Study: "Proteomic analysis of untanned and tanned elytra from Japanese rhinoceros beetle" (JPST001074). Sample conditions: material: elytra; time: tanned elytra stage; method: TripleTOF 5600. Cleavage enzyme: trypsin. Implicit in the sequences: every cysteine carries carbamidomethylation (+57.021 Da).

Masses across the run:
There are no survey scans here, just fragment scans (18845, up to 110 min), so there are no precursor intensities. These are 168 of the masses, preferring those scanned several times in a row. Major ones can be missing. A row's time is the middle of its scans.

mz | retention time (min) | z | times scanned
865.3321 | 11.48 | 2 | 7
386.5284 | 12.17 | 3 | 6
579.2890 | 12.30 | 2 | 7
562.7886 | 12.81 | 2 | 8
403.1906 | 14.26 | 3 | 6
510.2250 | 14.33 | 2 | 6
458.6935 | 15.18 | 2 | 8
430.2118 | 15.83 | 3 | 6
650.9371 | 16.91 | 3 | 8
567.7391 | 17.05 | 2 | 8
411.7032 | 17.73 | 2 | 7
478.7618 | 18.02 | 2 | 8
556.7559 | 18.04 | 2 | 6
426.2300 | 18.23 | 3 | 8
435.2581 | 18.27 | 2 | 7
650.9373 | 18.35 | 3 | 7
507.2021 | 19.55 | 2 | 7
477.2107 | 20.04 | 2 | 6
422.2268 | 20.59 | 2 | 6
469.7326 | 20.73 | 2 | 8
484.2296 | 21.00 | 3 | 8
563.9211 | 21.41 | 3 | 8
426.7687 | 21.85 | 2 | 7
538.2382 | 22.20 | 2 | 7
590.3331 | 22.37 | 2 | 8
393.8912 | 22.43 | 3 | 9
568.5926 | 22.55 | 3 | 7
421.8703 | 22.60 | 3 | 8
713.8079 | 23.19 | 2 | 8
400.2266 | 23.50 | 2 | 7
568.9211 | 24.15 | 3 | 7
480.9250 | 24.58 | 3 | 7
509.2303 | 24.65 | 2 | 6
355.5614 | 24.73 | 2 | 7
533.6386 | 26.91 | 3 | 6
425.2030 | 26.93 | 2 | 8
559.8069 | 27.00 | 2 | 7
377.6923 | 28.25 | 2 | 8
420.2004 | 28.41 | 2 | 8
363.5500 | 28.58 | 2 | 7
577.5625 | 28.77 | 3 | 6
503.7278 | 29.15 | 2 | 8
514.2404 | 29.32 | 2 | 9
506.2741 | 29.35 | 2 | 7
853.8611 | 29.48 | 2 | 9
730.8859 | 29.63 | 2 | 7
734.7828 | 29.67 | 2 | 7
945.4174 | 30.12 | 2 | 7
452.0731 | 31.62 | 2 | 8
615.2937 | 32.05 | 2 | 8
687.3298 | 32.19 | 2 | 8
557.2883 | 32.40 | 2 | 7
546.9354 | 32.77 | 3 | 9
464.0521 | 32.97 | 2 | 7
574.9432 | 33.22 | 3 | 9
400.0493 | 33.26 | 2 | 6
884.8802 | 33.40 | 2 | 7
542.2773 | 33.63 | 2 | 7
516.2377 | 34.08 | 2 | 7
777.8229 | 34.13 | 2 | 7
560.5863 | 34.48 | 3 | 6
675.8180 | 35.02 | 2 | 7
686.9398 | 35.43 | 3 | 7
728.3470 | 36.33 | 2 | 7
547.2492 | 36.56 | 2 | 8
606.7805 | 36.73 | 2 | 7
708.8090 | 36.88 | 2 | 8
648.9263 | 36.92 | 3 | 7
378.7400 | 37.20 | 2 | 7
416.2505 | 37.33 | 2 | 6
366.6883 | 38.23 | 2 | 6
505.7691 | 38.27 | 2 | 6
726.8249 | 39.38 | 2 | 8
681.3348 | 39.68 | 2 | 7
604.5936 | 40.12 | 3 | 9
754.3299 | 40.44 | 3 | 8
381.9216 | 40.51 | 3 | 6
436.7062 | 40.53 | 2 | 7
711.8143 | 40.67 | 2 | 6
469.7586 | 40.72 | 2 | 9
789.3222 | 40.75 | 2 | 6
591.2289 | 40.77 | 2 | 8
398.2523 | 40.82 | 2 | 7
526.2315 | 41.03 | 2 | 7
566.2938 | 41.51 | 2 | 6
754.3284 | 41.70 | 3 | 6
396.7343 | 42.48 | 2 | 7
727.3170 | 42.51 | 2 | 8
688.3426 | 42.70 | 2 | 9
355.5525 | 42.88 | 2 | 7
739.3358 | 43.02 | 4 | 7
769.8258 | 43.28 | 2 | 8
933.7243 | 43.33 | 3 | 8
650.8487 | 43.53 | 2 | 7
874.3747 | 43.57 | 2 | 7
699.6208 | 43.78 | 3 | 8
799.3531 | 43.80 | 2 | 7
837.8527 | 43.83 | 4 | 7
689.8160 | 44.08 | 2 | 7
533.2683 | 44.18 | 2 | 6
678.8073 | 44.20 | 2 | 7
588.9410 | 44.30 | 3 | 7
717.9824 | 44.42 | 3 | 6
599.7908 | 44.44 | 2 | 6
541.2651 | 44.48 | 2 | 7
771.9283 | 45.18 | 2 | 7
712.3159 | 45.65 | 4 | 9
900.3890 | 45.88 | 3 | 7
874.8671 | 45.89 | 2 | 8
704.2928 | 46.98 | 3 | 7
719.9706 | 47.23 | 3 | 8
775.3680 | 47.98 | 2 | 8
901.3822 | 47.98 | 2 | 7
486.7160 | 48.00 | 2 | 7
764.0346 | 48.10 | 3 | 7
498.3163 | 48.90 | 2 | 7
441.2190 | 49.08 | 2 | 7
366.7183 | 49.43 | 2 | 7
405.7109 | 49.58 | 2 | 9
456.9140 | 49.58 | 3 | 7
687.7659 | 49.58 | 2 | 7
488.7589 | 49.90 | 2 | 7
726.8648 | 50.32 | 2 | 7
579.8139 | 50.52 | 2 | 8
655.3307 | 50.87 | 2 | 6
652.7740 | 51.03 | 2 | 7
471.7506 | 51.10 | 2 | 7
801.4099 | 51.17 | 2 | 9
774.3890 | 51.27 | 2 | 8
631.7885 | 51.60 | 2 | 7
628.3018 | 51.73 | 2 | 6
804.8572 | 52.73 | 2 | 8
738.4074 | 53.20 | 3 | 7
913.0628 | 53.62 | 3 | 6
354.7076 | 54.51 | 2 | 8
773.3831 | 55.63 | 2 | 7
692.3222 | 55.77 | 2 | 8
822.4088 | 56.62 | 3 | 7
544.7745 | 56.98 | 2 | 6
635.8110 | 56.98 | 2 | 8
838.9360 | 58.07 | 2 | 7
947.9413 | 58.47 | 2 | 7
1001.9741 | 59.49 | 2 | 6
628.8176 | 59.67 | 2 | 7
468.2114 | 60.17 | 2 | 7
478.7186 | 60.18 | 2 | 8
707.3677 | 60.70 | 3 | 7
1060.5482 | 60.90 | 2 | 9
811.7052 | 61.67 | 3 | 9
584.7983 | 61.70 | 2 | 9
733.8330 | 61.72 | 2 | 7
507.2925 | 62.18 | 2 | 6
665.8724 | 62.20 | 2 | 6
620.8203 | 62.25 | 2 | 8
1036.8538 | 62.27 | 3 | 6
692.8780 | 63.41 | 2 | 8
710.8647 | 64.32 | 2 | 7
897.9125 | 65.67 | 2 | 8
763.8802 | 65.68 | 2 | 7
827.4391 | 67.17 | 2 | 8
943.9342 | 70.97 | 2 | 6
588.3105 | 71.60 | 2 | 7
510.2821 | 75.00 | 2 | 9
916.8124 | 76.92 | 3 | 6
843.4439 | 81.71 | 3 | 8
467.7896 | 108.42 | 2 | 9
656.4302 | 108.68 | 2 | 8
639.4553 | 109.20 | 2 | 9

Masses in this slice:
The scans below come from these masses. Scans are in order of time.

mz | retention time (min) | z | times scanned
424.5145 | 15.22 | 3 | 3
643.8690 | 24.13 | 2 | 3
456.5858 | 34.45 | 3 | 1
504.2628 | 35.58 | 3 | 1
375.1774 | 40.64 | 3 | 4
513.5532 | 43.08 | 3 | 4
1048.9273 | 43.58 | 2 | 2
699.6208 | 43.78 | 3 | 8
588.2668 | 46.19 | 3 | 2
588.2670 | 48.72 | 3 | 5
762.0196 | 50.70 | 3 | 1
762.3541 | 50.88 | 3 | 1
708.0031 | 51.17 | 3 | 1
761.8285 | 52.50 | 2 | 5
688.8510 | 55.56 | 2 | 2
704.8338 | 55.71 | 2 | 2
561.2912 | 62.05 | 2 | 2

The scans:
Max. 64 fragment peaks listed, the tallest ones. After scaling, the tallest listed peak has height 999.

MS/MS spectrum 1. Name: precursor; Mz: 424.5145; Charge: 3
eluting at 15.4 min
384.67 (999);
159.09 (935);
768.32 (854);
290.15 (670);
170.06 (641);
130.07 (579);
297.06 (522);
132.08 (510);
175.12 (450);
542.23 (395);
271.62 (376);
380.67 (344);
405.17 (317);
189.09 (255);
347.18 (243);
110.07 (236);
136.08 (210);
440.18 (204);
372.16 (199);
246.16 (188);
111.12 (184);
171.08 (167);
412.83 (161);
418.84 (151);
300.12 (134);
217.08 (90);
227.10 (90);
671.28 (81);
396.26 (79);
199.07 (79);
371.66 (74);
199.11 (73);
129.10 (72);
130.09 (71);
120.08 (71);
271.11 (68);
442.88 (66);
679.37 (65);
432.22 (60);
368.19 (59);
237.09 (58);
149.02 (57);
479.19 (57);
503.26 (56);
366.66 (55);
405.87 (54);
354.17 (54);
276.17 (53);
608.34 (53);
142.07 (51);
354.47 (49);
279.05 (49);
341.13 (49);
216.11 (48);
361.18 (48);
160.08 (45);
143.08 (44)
Rank 1: WTSEPEHDDR
Assignment confidence: very strong, 99%
Peaks accounted for: 384.67 (y6++); 159.09 (Imm-W); 768.32 (y6); 290.15 (y2); 175.12 (y1); 542.23 (y4); 271.62 (y4++); 405.17 (y3); 189.09 (internal TS); 110.07 (Imm-H); 440.18 (y7-H2O++); 171.08 (internal TS-H2O); 418.84 (prec-NH3+++); 217.08 (internal SE); 227.10 (internal EP); 671.28 (y5); 199.07 (internal SE-H2O); 199.11 (internal EP-CO); 479.19 (internal PEHD)

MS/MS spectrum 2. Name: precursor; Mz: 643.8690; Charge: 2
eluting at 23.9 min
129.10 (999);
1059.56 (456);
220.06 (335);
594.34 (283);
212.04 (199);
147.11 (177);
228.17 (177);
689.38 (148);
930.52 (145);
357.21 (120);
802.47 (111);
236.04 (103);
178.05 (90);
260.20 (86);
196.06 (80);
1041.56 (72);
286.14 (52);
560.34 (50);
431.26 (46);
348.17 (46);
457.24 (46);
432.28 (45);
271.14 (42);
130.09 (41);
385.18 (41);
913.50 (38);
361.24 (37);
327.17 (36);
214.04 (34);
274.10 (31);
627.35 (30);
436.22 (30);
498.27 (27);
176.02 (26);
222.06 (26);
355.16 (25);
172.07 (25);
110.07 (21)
Rank 1: KVEQLVQDSLK
Assignment confidence: strong, 95%
Peaks accounted for: 129.10 (y1-H2O); 1059.56 (y9); 147.11 (y1); 228.17 (b2); 689.38 (y6); 930.52 (y8); 357.21 (b3); 802.47 (y7); 260.20 (y2); 1041.56 (y9-H2O); 130.09 (y1-NH3); 913.50 (y8-NH3)

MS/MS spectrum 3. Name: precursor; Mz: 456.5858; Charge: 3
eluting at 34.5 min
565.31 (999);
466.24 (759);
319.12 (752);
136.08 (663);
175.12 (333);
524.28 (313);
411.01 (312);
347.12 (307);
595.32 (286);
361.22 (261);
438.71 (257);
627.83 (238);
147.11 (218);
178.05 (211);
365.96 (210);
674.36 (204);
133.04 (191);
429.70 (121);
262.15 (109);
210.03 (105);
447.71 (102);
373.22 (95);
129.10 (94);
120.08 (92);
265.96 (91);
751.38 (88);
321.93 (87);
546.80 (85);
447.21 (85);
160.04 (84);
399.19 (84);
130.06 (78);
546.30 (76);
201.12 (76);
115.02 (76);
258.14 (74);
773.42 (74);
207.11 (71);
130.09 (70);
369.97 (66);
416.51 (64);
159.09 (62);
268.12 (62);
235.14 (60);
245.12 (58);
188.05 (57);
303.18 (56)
Rank 1: LYRPGSVAYVSR
Assignment confidence: very strong, 99%
Peaks accounted for: 136.08 (Imm-Y); 175.12 (y1); 524.28 (y4); 595.32 (y5); 361.22 (y3); 627.83 (y11++); 674.36 (b6); 262.15 (y2); 546.80 (y10++ M+1); 546.30 (y10++); 258.14 (internal SVA); 773.42 (b7); 245.12 (y2-NH3)

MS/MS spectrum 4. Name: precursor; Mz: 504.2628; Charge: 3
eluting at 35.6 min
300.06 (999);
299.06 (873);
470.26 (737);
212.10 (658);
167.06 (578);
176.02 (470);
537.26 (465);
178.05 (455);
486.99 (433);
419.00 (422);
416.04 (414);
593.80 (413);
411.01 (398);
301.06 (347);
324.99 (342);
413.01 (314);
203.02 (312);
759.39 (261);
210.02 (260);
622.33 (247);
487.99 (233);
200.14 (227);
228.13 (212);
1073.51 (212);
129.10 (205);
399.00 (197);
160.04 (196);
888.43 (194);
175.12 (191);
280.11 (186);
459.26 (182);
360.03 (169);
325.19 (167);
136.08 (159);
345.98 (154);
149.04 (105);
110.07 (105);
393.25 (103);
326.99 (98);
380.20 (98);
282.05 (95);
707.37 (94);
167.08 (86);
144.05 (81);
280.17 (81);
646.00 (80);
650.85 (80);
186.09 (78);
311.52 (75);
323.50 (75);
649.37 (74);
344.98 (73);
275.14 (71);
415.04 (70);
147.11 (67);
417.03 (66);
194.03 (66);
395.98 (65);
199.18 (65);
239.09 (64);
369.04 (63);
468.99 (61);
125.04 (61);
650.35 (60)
Rank 1: PNIIGQEHYNVAR
Assignment confidence: very strong, 99%
Peaks accounted for: 212.10 (b2); 537.26 (y9++); 593.80 (y10++); 759.39 (y6); 622.33 (y5); 1073.51 (y9); 888.43 (y7); 175.12 (y1); 459.26 (y4); 325.19 (b3); 136.08 (Imm-Y); 110.07 (Imm-H); 380.20 (y6++); 707.37 (y12++); 650.85 (y11++ M+1); 650.35 (y11++)

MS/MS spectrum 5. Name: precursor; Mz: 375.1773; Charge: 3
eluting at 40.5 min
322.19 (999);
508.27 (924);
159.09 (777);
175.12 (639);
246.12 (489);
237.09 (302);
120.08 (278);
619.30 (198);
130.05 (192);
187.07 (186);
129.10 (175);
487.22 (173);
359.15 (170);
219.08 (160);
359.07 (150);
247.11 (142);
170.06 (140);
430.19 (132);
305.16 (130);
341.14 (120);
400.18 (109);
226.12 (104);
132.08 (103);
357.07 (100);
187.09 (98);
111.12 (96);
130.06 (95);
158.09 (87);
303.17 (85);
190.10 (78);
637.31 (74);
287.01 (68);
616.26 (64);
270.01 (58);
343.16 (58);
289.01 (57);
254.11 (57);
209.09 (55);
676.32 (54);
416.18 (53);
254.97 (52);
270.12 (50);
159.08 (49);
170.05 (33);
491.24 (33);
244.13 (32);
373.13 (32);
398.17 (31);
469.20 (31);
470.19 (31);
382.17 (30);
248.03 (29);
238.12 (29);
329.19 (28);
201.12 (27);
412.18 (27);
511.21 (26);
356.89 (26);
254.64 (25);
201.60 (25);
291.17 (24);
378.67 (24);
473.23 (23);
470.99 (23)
Rank 1: DKDAGEWFR
Assignment confidence: very strong, 99%
Peaks accounted for: 322.19 (y2); 508.27 (y3); 159.09 (Imm-W); 175.12 (y1); 246.12 (y3-NH3++); 120.08 (Imm-F); 619.30 (y4-H2O); 187.07 (internal DA); 487.22 (b5); 359.15 (b3); 430.19 (b4); 305.16 (y2-NH3); 341.14 (b3-H2O); 226.12 (b2-H2O); 158.09 (y1-NH3); 637.31 (y4); 616.26 (b6); 676.32 (y5-H2O); 159.08 (internal DA-CO); 491.24 (y3-NH3); 244.13 (b2); 373.13 (internal DAGE); 469.20 (b5-H2O); 470.19 (b5-NH3); 412.18 (b4-H2O); 254.64 (y3++)

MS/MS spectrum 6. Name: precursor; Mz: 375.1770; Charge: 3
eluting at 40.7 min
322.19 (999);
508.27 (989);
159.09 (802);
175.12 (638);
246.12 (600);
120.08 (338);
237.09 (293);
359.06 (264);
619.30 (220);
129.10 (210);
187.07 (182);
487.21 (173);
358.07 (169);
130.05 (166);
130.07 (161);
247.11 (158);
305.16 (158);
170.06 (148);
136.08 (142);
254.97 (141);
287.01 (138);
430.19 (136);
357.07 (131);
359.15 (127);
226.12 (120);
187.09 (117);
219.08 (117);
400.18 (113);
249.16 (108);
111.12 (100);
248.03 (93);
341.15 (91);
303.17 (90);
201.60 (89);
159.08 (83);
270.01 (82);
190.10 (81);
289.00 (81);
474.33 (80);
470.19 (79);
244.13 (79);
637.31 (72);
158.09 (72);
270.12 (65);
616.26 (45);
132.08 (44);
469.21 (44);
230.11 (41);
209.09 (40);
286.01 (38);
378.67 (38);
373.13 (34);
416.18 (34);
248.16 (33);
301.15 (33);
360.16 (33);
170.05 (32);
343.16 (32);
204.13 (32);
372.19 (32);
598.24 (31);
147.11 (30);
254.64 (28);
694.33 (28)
Same precursor as scan 5 and at about the same time. The peaks in common include that scan's b4, b5, b6, y1, y2, y3, y3++ and y4.
Rank 1: DKDAGEWFR
Assignment confidence: very strong, 99%
Peaks accounted for: 322.19 (y2); 508.27 (y3); 159.09 (Imm-W); 175.12 (y1); 246.12 (y3-NH3++); 120.08 (Imm-F); 619.30 (y4-H2O); 187.07 (internal DA); 487.21 (b5); 305.16 (y2-NH3); 430.19 (b4); 359.15 (b3); 226.12 (b2-H2O); 341.15 (b3-H2O); 159.08 (internal DA-CO); 470.19 (b5-NH3); 244.13 (b2); 637.31 (y4); 158.09 (y1-NH3); 616.26 (b6); 469.21 (b5-H2O); 373.13 (internal DAGE); 372.19 (internal KDAG); 598.24 (b6-H2O); 254.64 (y3++); 694.33 (y5)

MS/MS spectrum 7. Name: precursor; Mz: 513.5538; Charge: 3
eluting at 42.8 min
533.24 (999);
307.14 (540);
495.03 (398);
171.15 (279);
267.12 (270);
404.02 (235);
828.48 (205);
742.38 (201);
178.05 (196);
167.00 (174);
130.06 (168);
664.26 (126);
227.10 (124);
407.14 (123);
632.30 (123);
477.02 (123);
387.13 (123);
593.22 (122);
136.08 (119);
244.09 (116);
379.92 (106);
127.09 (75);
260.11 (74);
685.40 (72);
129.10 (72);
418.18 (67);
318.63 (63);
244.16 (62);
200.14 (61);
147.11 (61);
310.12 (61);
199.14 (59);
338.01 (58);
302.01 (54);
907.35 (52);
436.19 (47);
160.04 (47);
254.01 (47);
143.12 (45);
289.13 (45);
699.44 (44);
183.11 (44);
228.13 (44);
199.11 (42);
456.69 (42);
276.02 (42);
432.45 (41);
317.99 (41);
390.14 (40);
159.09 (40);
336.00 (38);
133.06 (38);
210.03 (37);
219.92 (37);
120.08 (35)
Rank 1: VCM(+15.99)WADQVPECK
Assignment confidence: very strong, 98%
Peaks accounted for: 533.24 (y4); 307.14 (y2); 267.12 (y4++); 664.26 (b5); 227.10 (internal PE); 407.14 (b3); 632.30 (y5); 387.13 (internal PEC); 593.22 (b4); 244.09 (internal DQ); 260.11 (b2); 129.10 (y1-H2O); 418.18 (y3-H2O); 200.14 (internal QV-CO); 147.11 (y1); 907.35 (b7); 436.19 (y3); 289.13 (y2-H2O); 228.13 (internal QV); 199.11 (internal PE-CO); 159.09 (Imm-W)

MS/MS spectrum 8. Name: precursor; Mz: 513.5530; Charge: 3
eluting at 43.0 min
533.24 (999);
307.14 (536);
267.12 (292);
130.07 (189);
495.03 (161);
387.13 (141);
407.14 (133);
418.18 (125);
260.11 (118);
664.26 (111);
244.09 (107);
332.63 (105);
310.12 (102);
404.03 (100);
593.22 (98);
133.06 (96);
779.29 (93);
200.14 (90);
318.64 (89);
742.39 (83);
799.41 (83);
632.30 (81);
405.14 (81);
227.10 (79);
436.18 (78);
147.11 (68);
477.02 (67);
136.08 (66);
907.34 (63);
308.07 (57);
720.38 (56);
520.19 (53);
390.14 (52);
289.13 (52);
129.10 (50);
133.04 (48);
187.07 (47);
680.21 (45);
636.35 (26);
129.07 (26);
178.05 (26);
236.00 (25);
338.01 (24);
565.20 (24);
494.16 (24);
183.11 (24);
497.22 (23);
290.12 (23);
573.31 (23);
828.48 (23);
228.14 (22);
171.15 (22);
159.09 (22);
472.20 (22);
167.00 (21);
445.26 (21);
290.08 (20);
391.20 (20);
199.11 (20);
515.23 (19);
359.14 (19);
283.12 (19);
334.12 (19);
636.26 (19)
The same precursor as scan 7 and at about the same time. Shared peaks include that scan's b5, b7, y1, y2, y3, y4, y4++ and y5.
Rank 1: VCM(+15.99)WADQVPECK
Assignment confidence: very strong, 99%
Peaks accounted for: 533.24 (y4); 307.14 (y2); 267.12 (y4++); 387.13 (internal PEC); 407.14 (b3); 418.18 (y3-H2O); 260.11 (b2); 664.26 (b5); 244.09 (internal DQ); 593.22 (b4); 779.29 (b6); 200.14 (internal QV-CO); 632.30 (y5); 227.10 (internal PE); 436.18 (y3); 147.11 (y1); 907.34 (b7); 308.07 (internal CM(+15.99)); 520.19 (internal M(+15.99)WAD); 289.13 (y2-H2O); 129.10 (y1-H2O); 133.04 (Imm-C(cam)); 187.07 (internal AD); 290.12 (y2-NH3); 228.14 (internal QV); 159.09 (Imm-W); 290.08 (internal EC); 199.11 (internal PE-CO); 515.23 (y4-H2O); 334.12 (internal M(+15.99)W); 636.26 (a5)

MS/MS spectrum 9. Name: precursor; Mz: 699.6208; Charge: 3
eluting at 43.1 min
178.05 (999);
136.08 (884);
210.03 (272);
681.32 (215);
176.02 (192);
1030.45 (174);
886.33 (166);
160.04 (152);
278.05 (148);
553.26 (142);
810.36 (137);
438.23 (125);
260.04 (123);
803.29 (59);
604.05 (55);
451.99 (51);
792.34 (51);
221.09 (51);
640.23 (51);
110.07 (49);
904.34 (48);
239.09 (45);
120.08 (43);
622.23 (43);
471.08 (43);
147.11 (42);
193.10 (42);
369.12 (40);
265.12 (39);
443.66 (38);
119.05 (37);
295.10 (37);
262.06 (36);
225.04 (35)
Rank 1: HNEDGSYTYGYEGADGSFK
Assignment confidence: very strong, 99%
Peaks accounted for: 136.08 (Imm-Y); 681.32 (y7); 1030.45 (y10); 886.33 (b8-H2O); 553.26 (y5); 810.36 (y8); 438.23 (y4); 803.29 (b7); 792.34 (y8-H2O); 221.09 (internal YG); 640.23 (b6); 110.07 (Imm-H); 904.34 (b8); 120.08 (Imm-F); 622.23 (b6-H2O); 147.11 (y1); 193.10 (internal YG-CO); 265.12 (internal YT); 443.66 (b8-H2O++)

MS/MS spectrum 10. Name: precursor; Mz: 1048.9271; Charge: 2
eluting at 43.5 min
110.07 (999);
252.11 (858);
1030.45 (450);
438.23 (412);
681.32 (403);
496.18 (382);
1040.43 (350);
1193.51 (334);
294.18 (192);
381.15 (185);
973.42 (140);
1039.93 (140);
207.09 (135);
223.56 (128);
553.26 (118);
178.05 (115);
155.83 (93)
The same neutral mass as scan 9, at another charge and at about the same time. Recurring here: scan 9's y4, y5, y7 and y10.
Rank 1: HNEDGSYTYGYEGADGSFK
Assignment confidence: very strong, 99%
Peaks accounted for: 110.07 (Imm-H); 252.11 (b2); 1030.45 (y10); 438.23 (y4); 681.32 (y7); 496.18 (b4); 1193.51 (y11); 294.18 (y2); 381.15 (b3); 1039.93 (prec-H2O++); 553.26 (y5)

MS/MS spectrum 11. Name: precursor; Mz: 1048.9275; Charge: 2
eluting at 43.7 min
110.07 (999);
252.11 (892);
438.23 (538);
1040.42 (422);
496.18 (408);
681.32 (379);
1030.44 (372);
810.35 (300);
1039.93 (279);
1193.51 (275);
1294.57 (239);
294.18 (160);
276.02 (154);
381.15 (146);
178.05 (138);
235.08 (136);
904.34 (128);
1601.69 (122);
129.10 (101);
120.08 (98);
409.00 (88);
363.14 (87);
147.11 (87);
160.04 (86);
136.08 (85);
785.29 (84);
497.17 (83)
The same neutral mass as scan 9, in a different charge state. Shared peaks include that scan's b8, y1, y4, y7, y8 and y10.
Rank 1: HNEDGSYTYGYEGADGSFK
Assignment confidence: very strong, 99%
Peaks accounted for: 110.07 (Imm-H); 252.11 (b2); 438.23 (y4); 1040.42 (prec-NH3++); 496.18 (b4); 681.32 (y7); 1030.44 (y10); 810.35 (y8); 1193.51 (y11); 1294.57 (y12); 294.18 (y2); 381.15 (b3); 235.08 (b2-NH3); 904.34 (b8); 129.10 (y1-H2O); 120.08 (Imm-F); 363.14 (b3-H2O); 147.11 (y1); 136.08 (Imm-Y)

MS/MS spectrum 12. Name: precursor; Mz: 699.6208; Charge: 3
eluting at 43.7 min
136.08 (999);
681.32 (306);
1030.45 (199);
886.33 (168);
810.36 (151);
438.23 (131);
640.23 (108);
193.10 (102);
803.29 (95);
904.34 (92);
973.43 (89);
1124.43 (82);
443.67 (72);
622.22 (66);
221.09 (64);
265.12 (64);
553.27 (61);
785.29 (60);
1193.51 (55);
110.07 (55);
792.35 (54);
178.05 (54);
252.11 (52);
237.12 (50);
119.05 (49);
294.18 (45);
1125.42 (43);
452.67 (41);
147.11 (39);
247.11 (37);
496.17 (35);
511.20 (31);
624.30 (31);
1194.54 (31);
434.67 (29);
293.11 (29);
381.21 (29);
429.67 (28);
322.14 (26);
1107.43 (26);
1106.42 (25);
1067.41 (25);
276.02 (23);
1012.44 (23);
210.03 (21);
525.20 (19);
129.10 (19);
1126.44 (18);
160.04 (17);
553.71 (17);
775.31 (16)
The same precursor as scan 9. Recurring here: scan 9's b6, b7, b8, y1, y4, y7, y8 and y10.
Rank 1: HNEDGSYTYGYEGADGSFK
Assignment confidence: very strong, 99%
Peaks accounted for: 136.08 (Imm-Y); 681.32 (y7); 1030.45 (y10); 886.33 (b8-H2O); 810.36 (y8); 438.23 (y4); 640.23 (b6); 193.10 (internal YG-CO); 803.29 (b7); 904.34 (b8); 973.43 (y9); 1124.43 (b10); 443.67 (b8-H2O++); 622.22 (b6-H2O); 221.09 (internal YG); 265.12 (internal YT); 785.29 (b7-H2O); 1193.51 (y11); 110.07 (Imm-H); 792.35 (y8-H2O); 252.11 (b2); 237.12 (internal YT-CO); 294.18 (y2); 452.67 (b8++); 147.11 (y1); 247.11 (internal YT-H2O); 496.17 (b4); 624.30 (y6); 293.11 (internal YE); 381.21 (y3); 322.14 (internal TYG); 1107.43 (b10-H2O M+1); 1106.42 (b10-H2O); 1067.41 (b9); 1012.44 (y10-H2O); 525.20 (b9-H2O++); 129.10 (y1-H2O); 553.71 (b10-H2O++)

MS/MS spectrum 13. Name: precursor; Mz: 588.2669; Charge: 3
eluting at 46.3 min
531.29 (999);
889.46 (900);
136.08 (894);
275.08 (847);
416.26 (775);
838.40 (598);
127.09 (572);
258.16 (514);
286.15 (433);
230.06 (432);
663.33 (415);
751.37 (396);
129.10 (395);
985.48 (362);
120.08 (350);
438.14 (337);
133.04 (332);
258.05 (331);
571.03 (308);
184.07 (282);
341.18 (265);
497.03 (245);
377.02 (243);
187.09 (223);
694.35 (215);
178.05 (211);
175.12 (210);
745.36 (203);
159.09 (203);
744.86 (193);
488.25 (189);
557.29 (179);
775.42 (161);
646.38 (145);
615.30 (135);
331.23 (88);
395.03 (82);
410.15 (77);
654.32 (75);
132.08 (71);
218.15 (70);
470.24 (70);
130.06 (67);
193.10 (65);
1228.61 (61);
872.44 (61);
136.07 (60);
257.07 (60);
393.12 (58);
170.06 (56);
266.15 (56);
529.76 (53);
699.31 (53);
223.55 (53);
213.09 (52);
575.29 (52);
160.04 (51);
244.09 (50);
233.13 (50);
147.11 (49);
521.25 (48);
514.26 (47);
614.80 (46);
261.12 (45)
Rank 1: CNYPDKFSGYDGAIR
Assignment confidence: very strong, 99%
Peaks accounted for: 531.29 (y5); 136.08 (Imm-Y); 275.08 (b2); 416.26 (y4); 838.40 (y8); 663.33 (y12++); 751.37 (y7); 985.48 (y9); 120.08 (Imm-F); 438.14 (b3); 133.04 (a1); 258.05 (b2-NH3); 341.18 (internal PDK); 694.35 (y6); 175.12 (y1); 745.36 (y13++ M+1); 744.86 (y13++); 488.25 (internal PDKF); 557.29 (y10++); 410.15 (a3); 654.32 (y12-H2O++); 257.07 (b2-H2O); 266.15 (y5++); 213.09 (internal PD); 575.29 (internal PDKFS); 244.09 (internal DGA); 233.13 (internal YP-CO); 514.26 (y5-NH3); 614.80 (y11++); 261.12 (internal YP)

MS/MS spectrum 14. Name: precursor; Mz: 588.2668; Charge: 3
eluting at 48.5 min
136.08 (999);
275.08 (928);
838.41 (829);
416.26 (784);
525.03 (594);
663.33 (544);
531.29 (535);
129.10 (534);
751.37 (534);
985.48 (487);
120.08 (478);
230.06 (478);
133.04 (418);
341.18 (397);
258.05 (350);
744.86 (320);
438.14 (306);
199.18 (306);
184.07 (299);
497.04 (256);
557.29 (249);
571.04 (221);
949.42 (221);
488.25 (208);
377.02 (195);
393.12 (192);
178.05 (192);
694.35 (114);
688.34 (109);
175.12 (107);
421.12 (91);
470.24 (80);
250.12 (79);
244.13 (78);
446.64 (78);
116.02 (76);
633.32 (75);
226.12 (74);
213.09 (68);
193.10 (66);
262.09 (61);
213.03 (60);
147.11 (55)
The same precursor as scan 13, but 2 min later. Recurring here: that scan's y5, y6, y7, y8, y9, y10++, y12++ and y13++.
Rank 1: CNYPDKFSGYDGAIR
Assignment confidence: very strong, 99%
Peaks accounted for: 136.08 (Imm-Y); 275.08 (b2); 838.41 (y8); 416.26 (y4); 663.33 (y12++); 531.29 (y5); 751.37 (y7); 985.48 (y9); 120.08 (Imm-F); 133.04 (a1); 341.18 (internal PDK); 258.05 (b2-NH3); 744.86 (y13++); 438.14 (b3); 557.29 (y10++); 488.25 (internal PDKF); 694.35 (y6); 175.12 (y1); 421.12 (b3-NH3); 244.13 (internal DK); 213.09 (internal PD)

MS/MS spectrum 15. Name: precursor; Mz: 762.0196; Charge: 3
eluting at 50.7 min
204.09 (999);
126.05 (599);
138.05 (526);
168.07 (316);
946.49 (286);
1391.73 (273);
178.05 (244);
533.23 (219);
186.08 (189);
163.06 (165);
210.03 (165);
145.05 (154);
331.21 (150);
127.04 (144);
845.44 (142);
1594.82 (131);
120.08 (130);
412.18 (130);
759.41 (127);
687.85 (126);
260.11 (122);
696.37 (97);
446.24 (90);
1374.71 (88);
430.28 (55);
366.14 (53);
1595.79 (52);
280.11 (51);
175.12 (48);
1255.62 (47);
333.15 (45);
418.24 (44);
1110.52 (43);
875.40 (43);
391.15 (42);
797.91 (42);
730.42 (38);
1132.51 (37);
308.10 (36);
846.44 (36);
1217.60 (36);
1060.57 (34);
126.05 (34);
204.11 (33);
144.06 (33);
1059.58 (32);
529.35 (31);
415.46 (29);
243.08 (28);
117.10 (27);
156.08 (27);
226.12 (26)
Rank 1: FAN(+892.32)ITDNSVVGVR
Assignment confidence: strong, 90%
Peaks accounted for: 204.09 (ox HexNAc); 138.05 (ox HexNAc fragment); 168.07 (ox HexNAc-2H2O); 946.49 (y9); 1391.73 (Y0); 186.08 (ox HexNAc-H2O); 331.21 (y3); 845.44 (y8); 1594.82 (Y1); 120.08 (Imm-F); 696.37 (Y0++); 446.24 (b4); 430.28 (y4); 366.14 (ox HexHexNAc); 175.12 (y1); 333.15 (b3); 418.24 (a4); 797.91 (Y1++); 730.42 (y7); 1217.60 (b12); 144.06 (ox HexNAc fragment); 1059.58 (y10); 529.35 (y5)

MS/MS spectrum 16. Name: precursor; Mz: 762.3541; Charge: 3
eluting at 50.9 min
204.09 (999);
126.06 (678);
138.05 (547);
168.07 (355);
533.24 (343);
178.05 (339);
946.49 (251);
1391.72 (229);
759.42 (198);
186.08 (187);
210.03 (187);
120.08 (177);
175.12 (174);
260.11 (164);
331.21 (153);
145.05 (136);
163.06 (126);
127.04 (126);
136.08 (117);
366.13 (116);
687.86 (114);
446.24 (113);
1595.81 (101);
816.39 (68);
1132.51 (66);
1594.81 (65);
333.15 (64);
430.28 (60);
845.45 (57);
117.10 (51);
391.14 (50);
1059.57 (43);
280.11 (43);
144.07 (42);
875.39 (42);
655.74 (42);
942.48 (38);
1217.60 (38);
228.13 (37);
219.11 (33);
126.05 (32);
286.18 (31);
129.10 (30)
Rank 1: FAN(+892.32)ITDNSVVGVR via the M+1 peak
Assignment confidence: strong, 90%
Peaks accounted for: 204.09 (ox HexNAc); 138.05 (ox HexNAc fragment); 168.07 (ox HexNAc-2H2O); 946.49 (y9); 1391.72 (Y0); 186.08 (ox HexNAc-H2O); 120.08 (Imm-F); 175.12 (y1); 331.21 (y3); 446.24 (b4); 1595.81 (Y1 M+1); 1594.81 (Y1); 333.15 (b3); 430.28 (y4); 845.45 (y8); 1059.57 (y10); 144.07 (ox HexNAc fragment); 228.13 (internal NI); 219.11 (b2)

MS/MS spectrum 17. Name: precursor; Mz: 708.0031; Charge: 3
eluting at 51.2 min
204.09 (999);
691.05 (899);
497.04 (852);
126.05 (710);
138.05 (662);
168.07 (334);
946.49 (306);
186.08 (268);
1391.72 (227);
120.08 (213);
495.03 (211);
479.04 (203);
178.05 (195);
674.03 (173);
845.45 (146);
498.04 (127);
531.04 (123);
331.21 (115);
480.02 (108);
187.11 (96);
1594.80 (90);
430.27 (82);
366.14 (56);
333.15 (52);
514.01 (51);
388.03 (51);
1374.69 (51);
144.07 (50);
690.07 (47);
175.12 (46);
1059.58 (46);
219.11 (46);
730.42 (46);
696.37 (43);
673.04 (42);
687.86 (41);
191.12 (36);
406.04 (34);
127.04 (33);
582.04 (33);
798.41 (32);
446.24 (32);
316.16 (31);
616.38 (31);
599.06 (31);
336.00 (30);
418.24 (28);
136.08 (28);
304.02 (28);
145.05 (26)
Rank 1: FAN(+730.26)ITDNSVVGVR
Assignment confidence: strong, 90%
Peaks accounted for: 204.09 (ox HexNAc); 138.05 (ox HexNAc fragment); 168.07 (ox HexNAc-2H2O); 946.49 (y9); 186.08 (ox HexNAc-H2O); 1391.72 (Y0); 120.08 (Imm-F); 845.45 (y8); 331.21 (y3); 187.11 (internal SV); 1594.80 (Y1); 430.27 (y4); 366.14 (ox HexHexNAc); 333.15 (b3); 144.07 (ox HexNAc fragment); 175.12 (y1); 1059.58 (y10); 219.11 (b2); 730.42 (y7); 696.37 (Y0++); 191.12 (a2); 446.24 (b4); 616.38 (y6); 418.24 (a4)

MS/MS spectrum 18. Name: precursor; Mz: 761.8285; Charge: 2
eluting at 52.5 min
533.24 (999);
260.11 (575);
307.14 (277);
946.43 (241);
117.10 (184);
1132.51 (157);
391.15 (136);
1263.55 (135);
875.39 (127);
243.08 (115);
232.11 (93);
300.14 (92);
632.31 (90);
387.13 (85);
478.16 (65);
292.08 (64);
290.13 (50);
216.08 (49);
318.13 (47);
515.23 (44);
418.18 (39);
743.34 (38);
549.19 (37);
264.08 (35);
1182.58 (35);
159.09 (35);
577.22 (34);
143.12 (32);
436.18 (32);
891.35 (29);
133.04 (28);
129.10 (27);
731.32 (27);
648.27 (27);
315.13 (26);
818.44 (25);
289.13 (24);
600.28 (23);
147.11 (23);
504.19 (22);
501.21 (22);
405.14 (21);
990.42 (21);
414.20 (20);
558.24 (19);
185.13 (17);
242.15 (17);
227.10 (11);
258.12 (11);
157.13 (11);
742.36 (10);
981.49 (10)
Against scan 8, the neutral mass is about 15.99 Da lighter. Recurring here: scan 8's b2, y1, y2, y3 and y4. Moved by the same mass: scan 8's b3 to 391.15, b4 to 577.22, b5 to 648.27, b7 to 891.35.
Rank 1: VCMWADQVPECK
Assignment confidence: very strong, 99%
Peaks accounted for: 533.24 (y4); 260.11 (b2); 307.14 (y2); 946.43 (y8); 1132.51 (y9); 391.15 (b3); 1263.55 (y10); 875.39 (y7); 232.11 (a2); 387.13 (internal PEC); 478.16 (internal CMW); 292.08 (internal CM); 290.13 (internal MW-CO); 318.13 (internal MW); 515.23 (y4-H2O); 418.18 (y3-H2O); 743.34 (y6-NH3); 264.08 (internal CM-CO); 159.09 (Imm-W); 577.22 (b4); 436.18 (y3); 891.35 (b7); 133.04 (Imm-C(cam)); 129.10 (y1-H2O); 648.27 (b5); 315.13 (internal ADQ); 289.13 (y2-H2O); 147.11 (y1); 504.19 (internal MWAD); 501.21 (internal WADQ); 990.42 (b8); 414.20 (internal ADQV); 558.24 (y9-NH3++); 227.10 (internal PE); 258.12 (internal WA); 742.36 (y6-H2O)

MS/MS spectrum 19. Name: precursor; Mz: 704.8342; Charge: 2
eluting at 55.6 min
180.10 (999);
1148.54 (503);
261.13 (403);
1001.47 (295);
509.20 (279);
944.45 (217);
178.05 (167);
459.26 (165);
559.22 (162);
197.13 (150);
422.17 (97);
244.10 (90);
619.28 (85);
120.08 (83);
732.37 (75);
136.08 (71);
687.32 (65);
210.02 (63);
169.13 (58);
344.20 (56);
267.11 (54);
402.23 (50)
Rank 1: IM(+15.99)FGPDICGPGTK
Assignment confidence: very strong, 99%
Peaks accounted for: 1148.54 (y11); 261.13 (b2); 1001.47 (y10); 944.45 (y9); 459.26 (y5); 197.13 (b2-CH4SO); 619.28 (y6); 120.08 (Imm-F); 732.37 (y7); 344.20 (b3-CH4SO); 402.23 (y4)

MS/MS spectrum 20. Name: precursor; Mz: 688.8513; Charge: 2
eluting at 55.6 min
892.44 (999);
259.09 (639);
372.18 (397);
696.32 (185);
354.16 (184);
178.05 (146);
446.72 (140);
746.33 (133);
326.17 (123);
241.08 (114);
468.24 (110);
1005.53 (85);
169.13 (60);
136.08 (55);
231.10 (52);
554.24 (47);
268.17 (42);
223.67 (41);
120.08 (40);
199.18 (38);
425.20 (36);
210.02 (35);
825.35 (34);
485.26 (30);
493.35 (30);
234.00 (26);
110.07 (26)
Rank 1: EEIIPVAAQ(+0.98)YDK
Assignment confidence: very strong, 99%
Peaks accounted for: 892.44 (y8); 259.09 (b2); 372.18 (b3); 696.32 (y6); 354.16 (b3-H2O); 446.72 (y8++); 241.08 (b2-H2O); 468.24 (internal PVAAQ(+0.98)); 1005.53 (y9); 136.08 (Imm-Y); 231.10 (a2); 554.24 (y4); 268.17 (internal PVA); 425.20 (y3); 485.26 (b4)

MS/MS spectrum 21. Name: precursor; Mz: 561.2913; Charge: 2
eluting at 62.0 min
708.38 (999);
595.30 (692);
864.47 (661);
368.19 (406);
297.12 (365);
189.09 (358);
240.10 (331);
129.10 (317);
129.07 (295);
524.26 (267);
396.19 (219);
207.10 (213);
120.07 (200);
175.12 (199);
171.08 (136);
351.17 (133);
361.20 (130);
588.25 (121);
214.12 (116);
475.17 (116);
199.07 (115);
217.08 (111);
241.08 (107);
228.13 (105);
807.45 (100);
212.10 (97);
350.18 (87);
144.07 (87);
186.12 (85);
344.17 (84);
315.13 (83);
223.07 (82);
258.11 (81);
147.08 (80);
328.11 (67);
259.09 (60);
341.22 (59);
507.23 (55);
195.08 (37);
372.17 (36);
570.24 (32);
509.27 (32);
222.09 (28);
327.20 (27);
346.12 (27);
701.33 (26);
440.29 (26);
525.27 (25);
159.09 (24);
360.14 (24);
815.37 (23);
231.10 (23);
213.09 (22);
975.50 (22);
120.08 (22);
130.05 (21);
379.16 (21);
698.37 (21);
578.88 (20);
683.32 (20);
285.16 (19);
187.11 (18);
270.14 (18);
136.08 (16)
Rank 1: EQGVLSFWR
Assignment confidence: strong, 95%
Peaks accounted for: 708.38 (y5); 595.30 (y4); 864.47 (y7); 297.12 (b3-H2O); 240.10 (b2-H2O); 396.19 (b4-H2O); 175.12 (y1); 361.20 (y2); 241.08 (b2-NH3); 807.45 (y6); 344.17 (y2-NH3); 315.13 (b3); 258.11 (b2); 509.27 (b5-H2O); 159.09 (Imm-W); 975.50 (y8-NH3); 120.08 (Imm-F); 285.16 (internal QGV)

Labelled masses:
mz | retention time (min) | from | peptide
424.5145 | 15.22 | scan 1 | WTSEPEHDDR
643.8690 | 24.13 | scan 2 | KVEQLVQDSLK
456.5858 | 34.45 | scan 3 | LYRPGSVAYVSR
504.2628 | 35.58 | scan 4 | PNIIGQEHYNVAR
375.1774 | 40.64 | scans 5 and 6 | DKDAGEWFR
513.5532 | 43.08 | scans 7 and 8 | VCM(+15.99)WADQVPECK
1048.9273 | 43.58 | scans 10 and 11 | HNEDGSYTYGYEGADGSFK
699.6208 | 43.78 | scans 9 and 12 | HNEDGSYTYGYEGADGSFK
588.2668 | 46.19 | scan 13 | CNYPDKFSGYDGAIR
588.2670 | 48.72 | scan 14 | CNYPDKFSGYDGAIR
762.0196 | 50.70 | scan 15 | FAN(+892.32)ITDNSVVGVR
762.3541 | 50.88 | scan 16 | FAN(+892.32)ITDNSVVGVR via the M+1 peak
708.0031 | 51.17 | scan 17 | FAN(+730.26)ITDNSVVGVR
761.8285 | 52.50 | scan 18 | VCMWADQVPECK
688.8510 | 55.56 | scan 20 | EEIIPVAAQ(+0.98)YDK
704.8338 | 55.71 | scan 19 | IM(+15.99)FGPDICGPGTK
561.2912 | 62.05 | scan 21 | EQGVLSFWR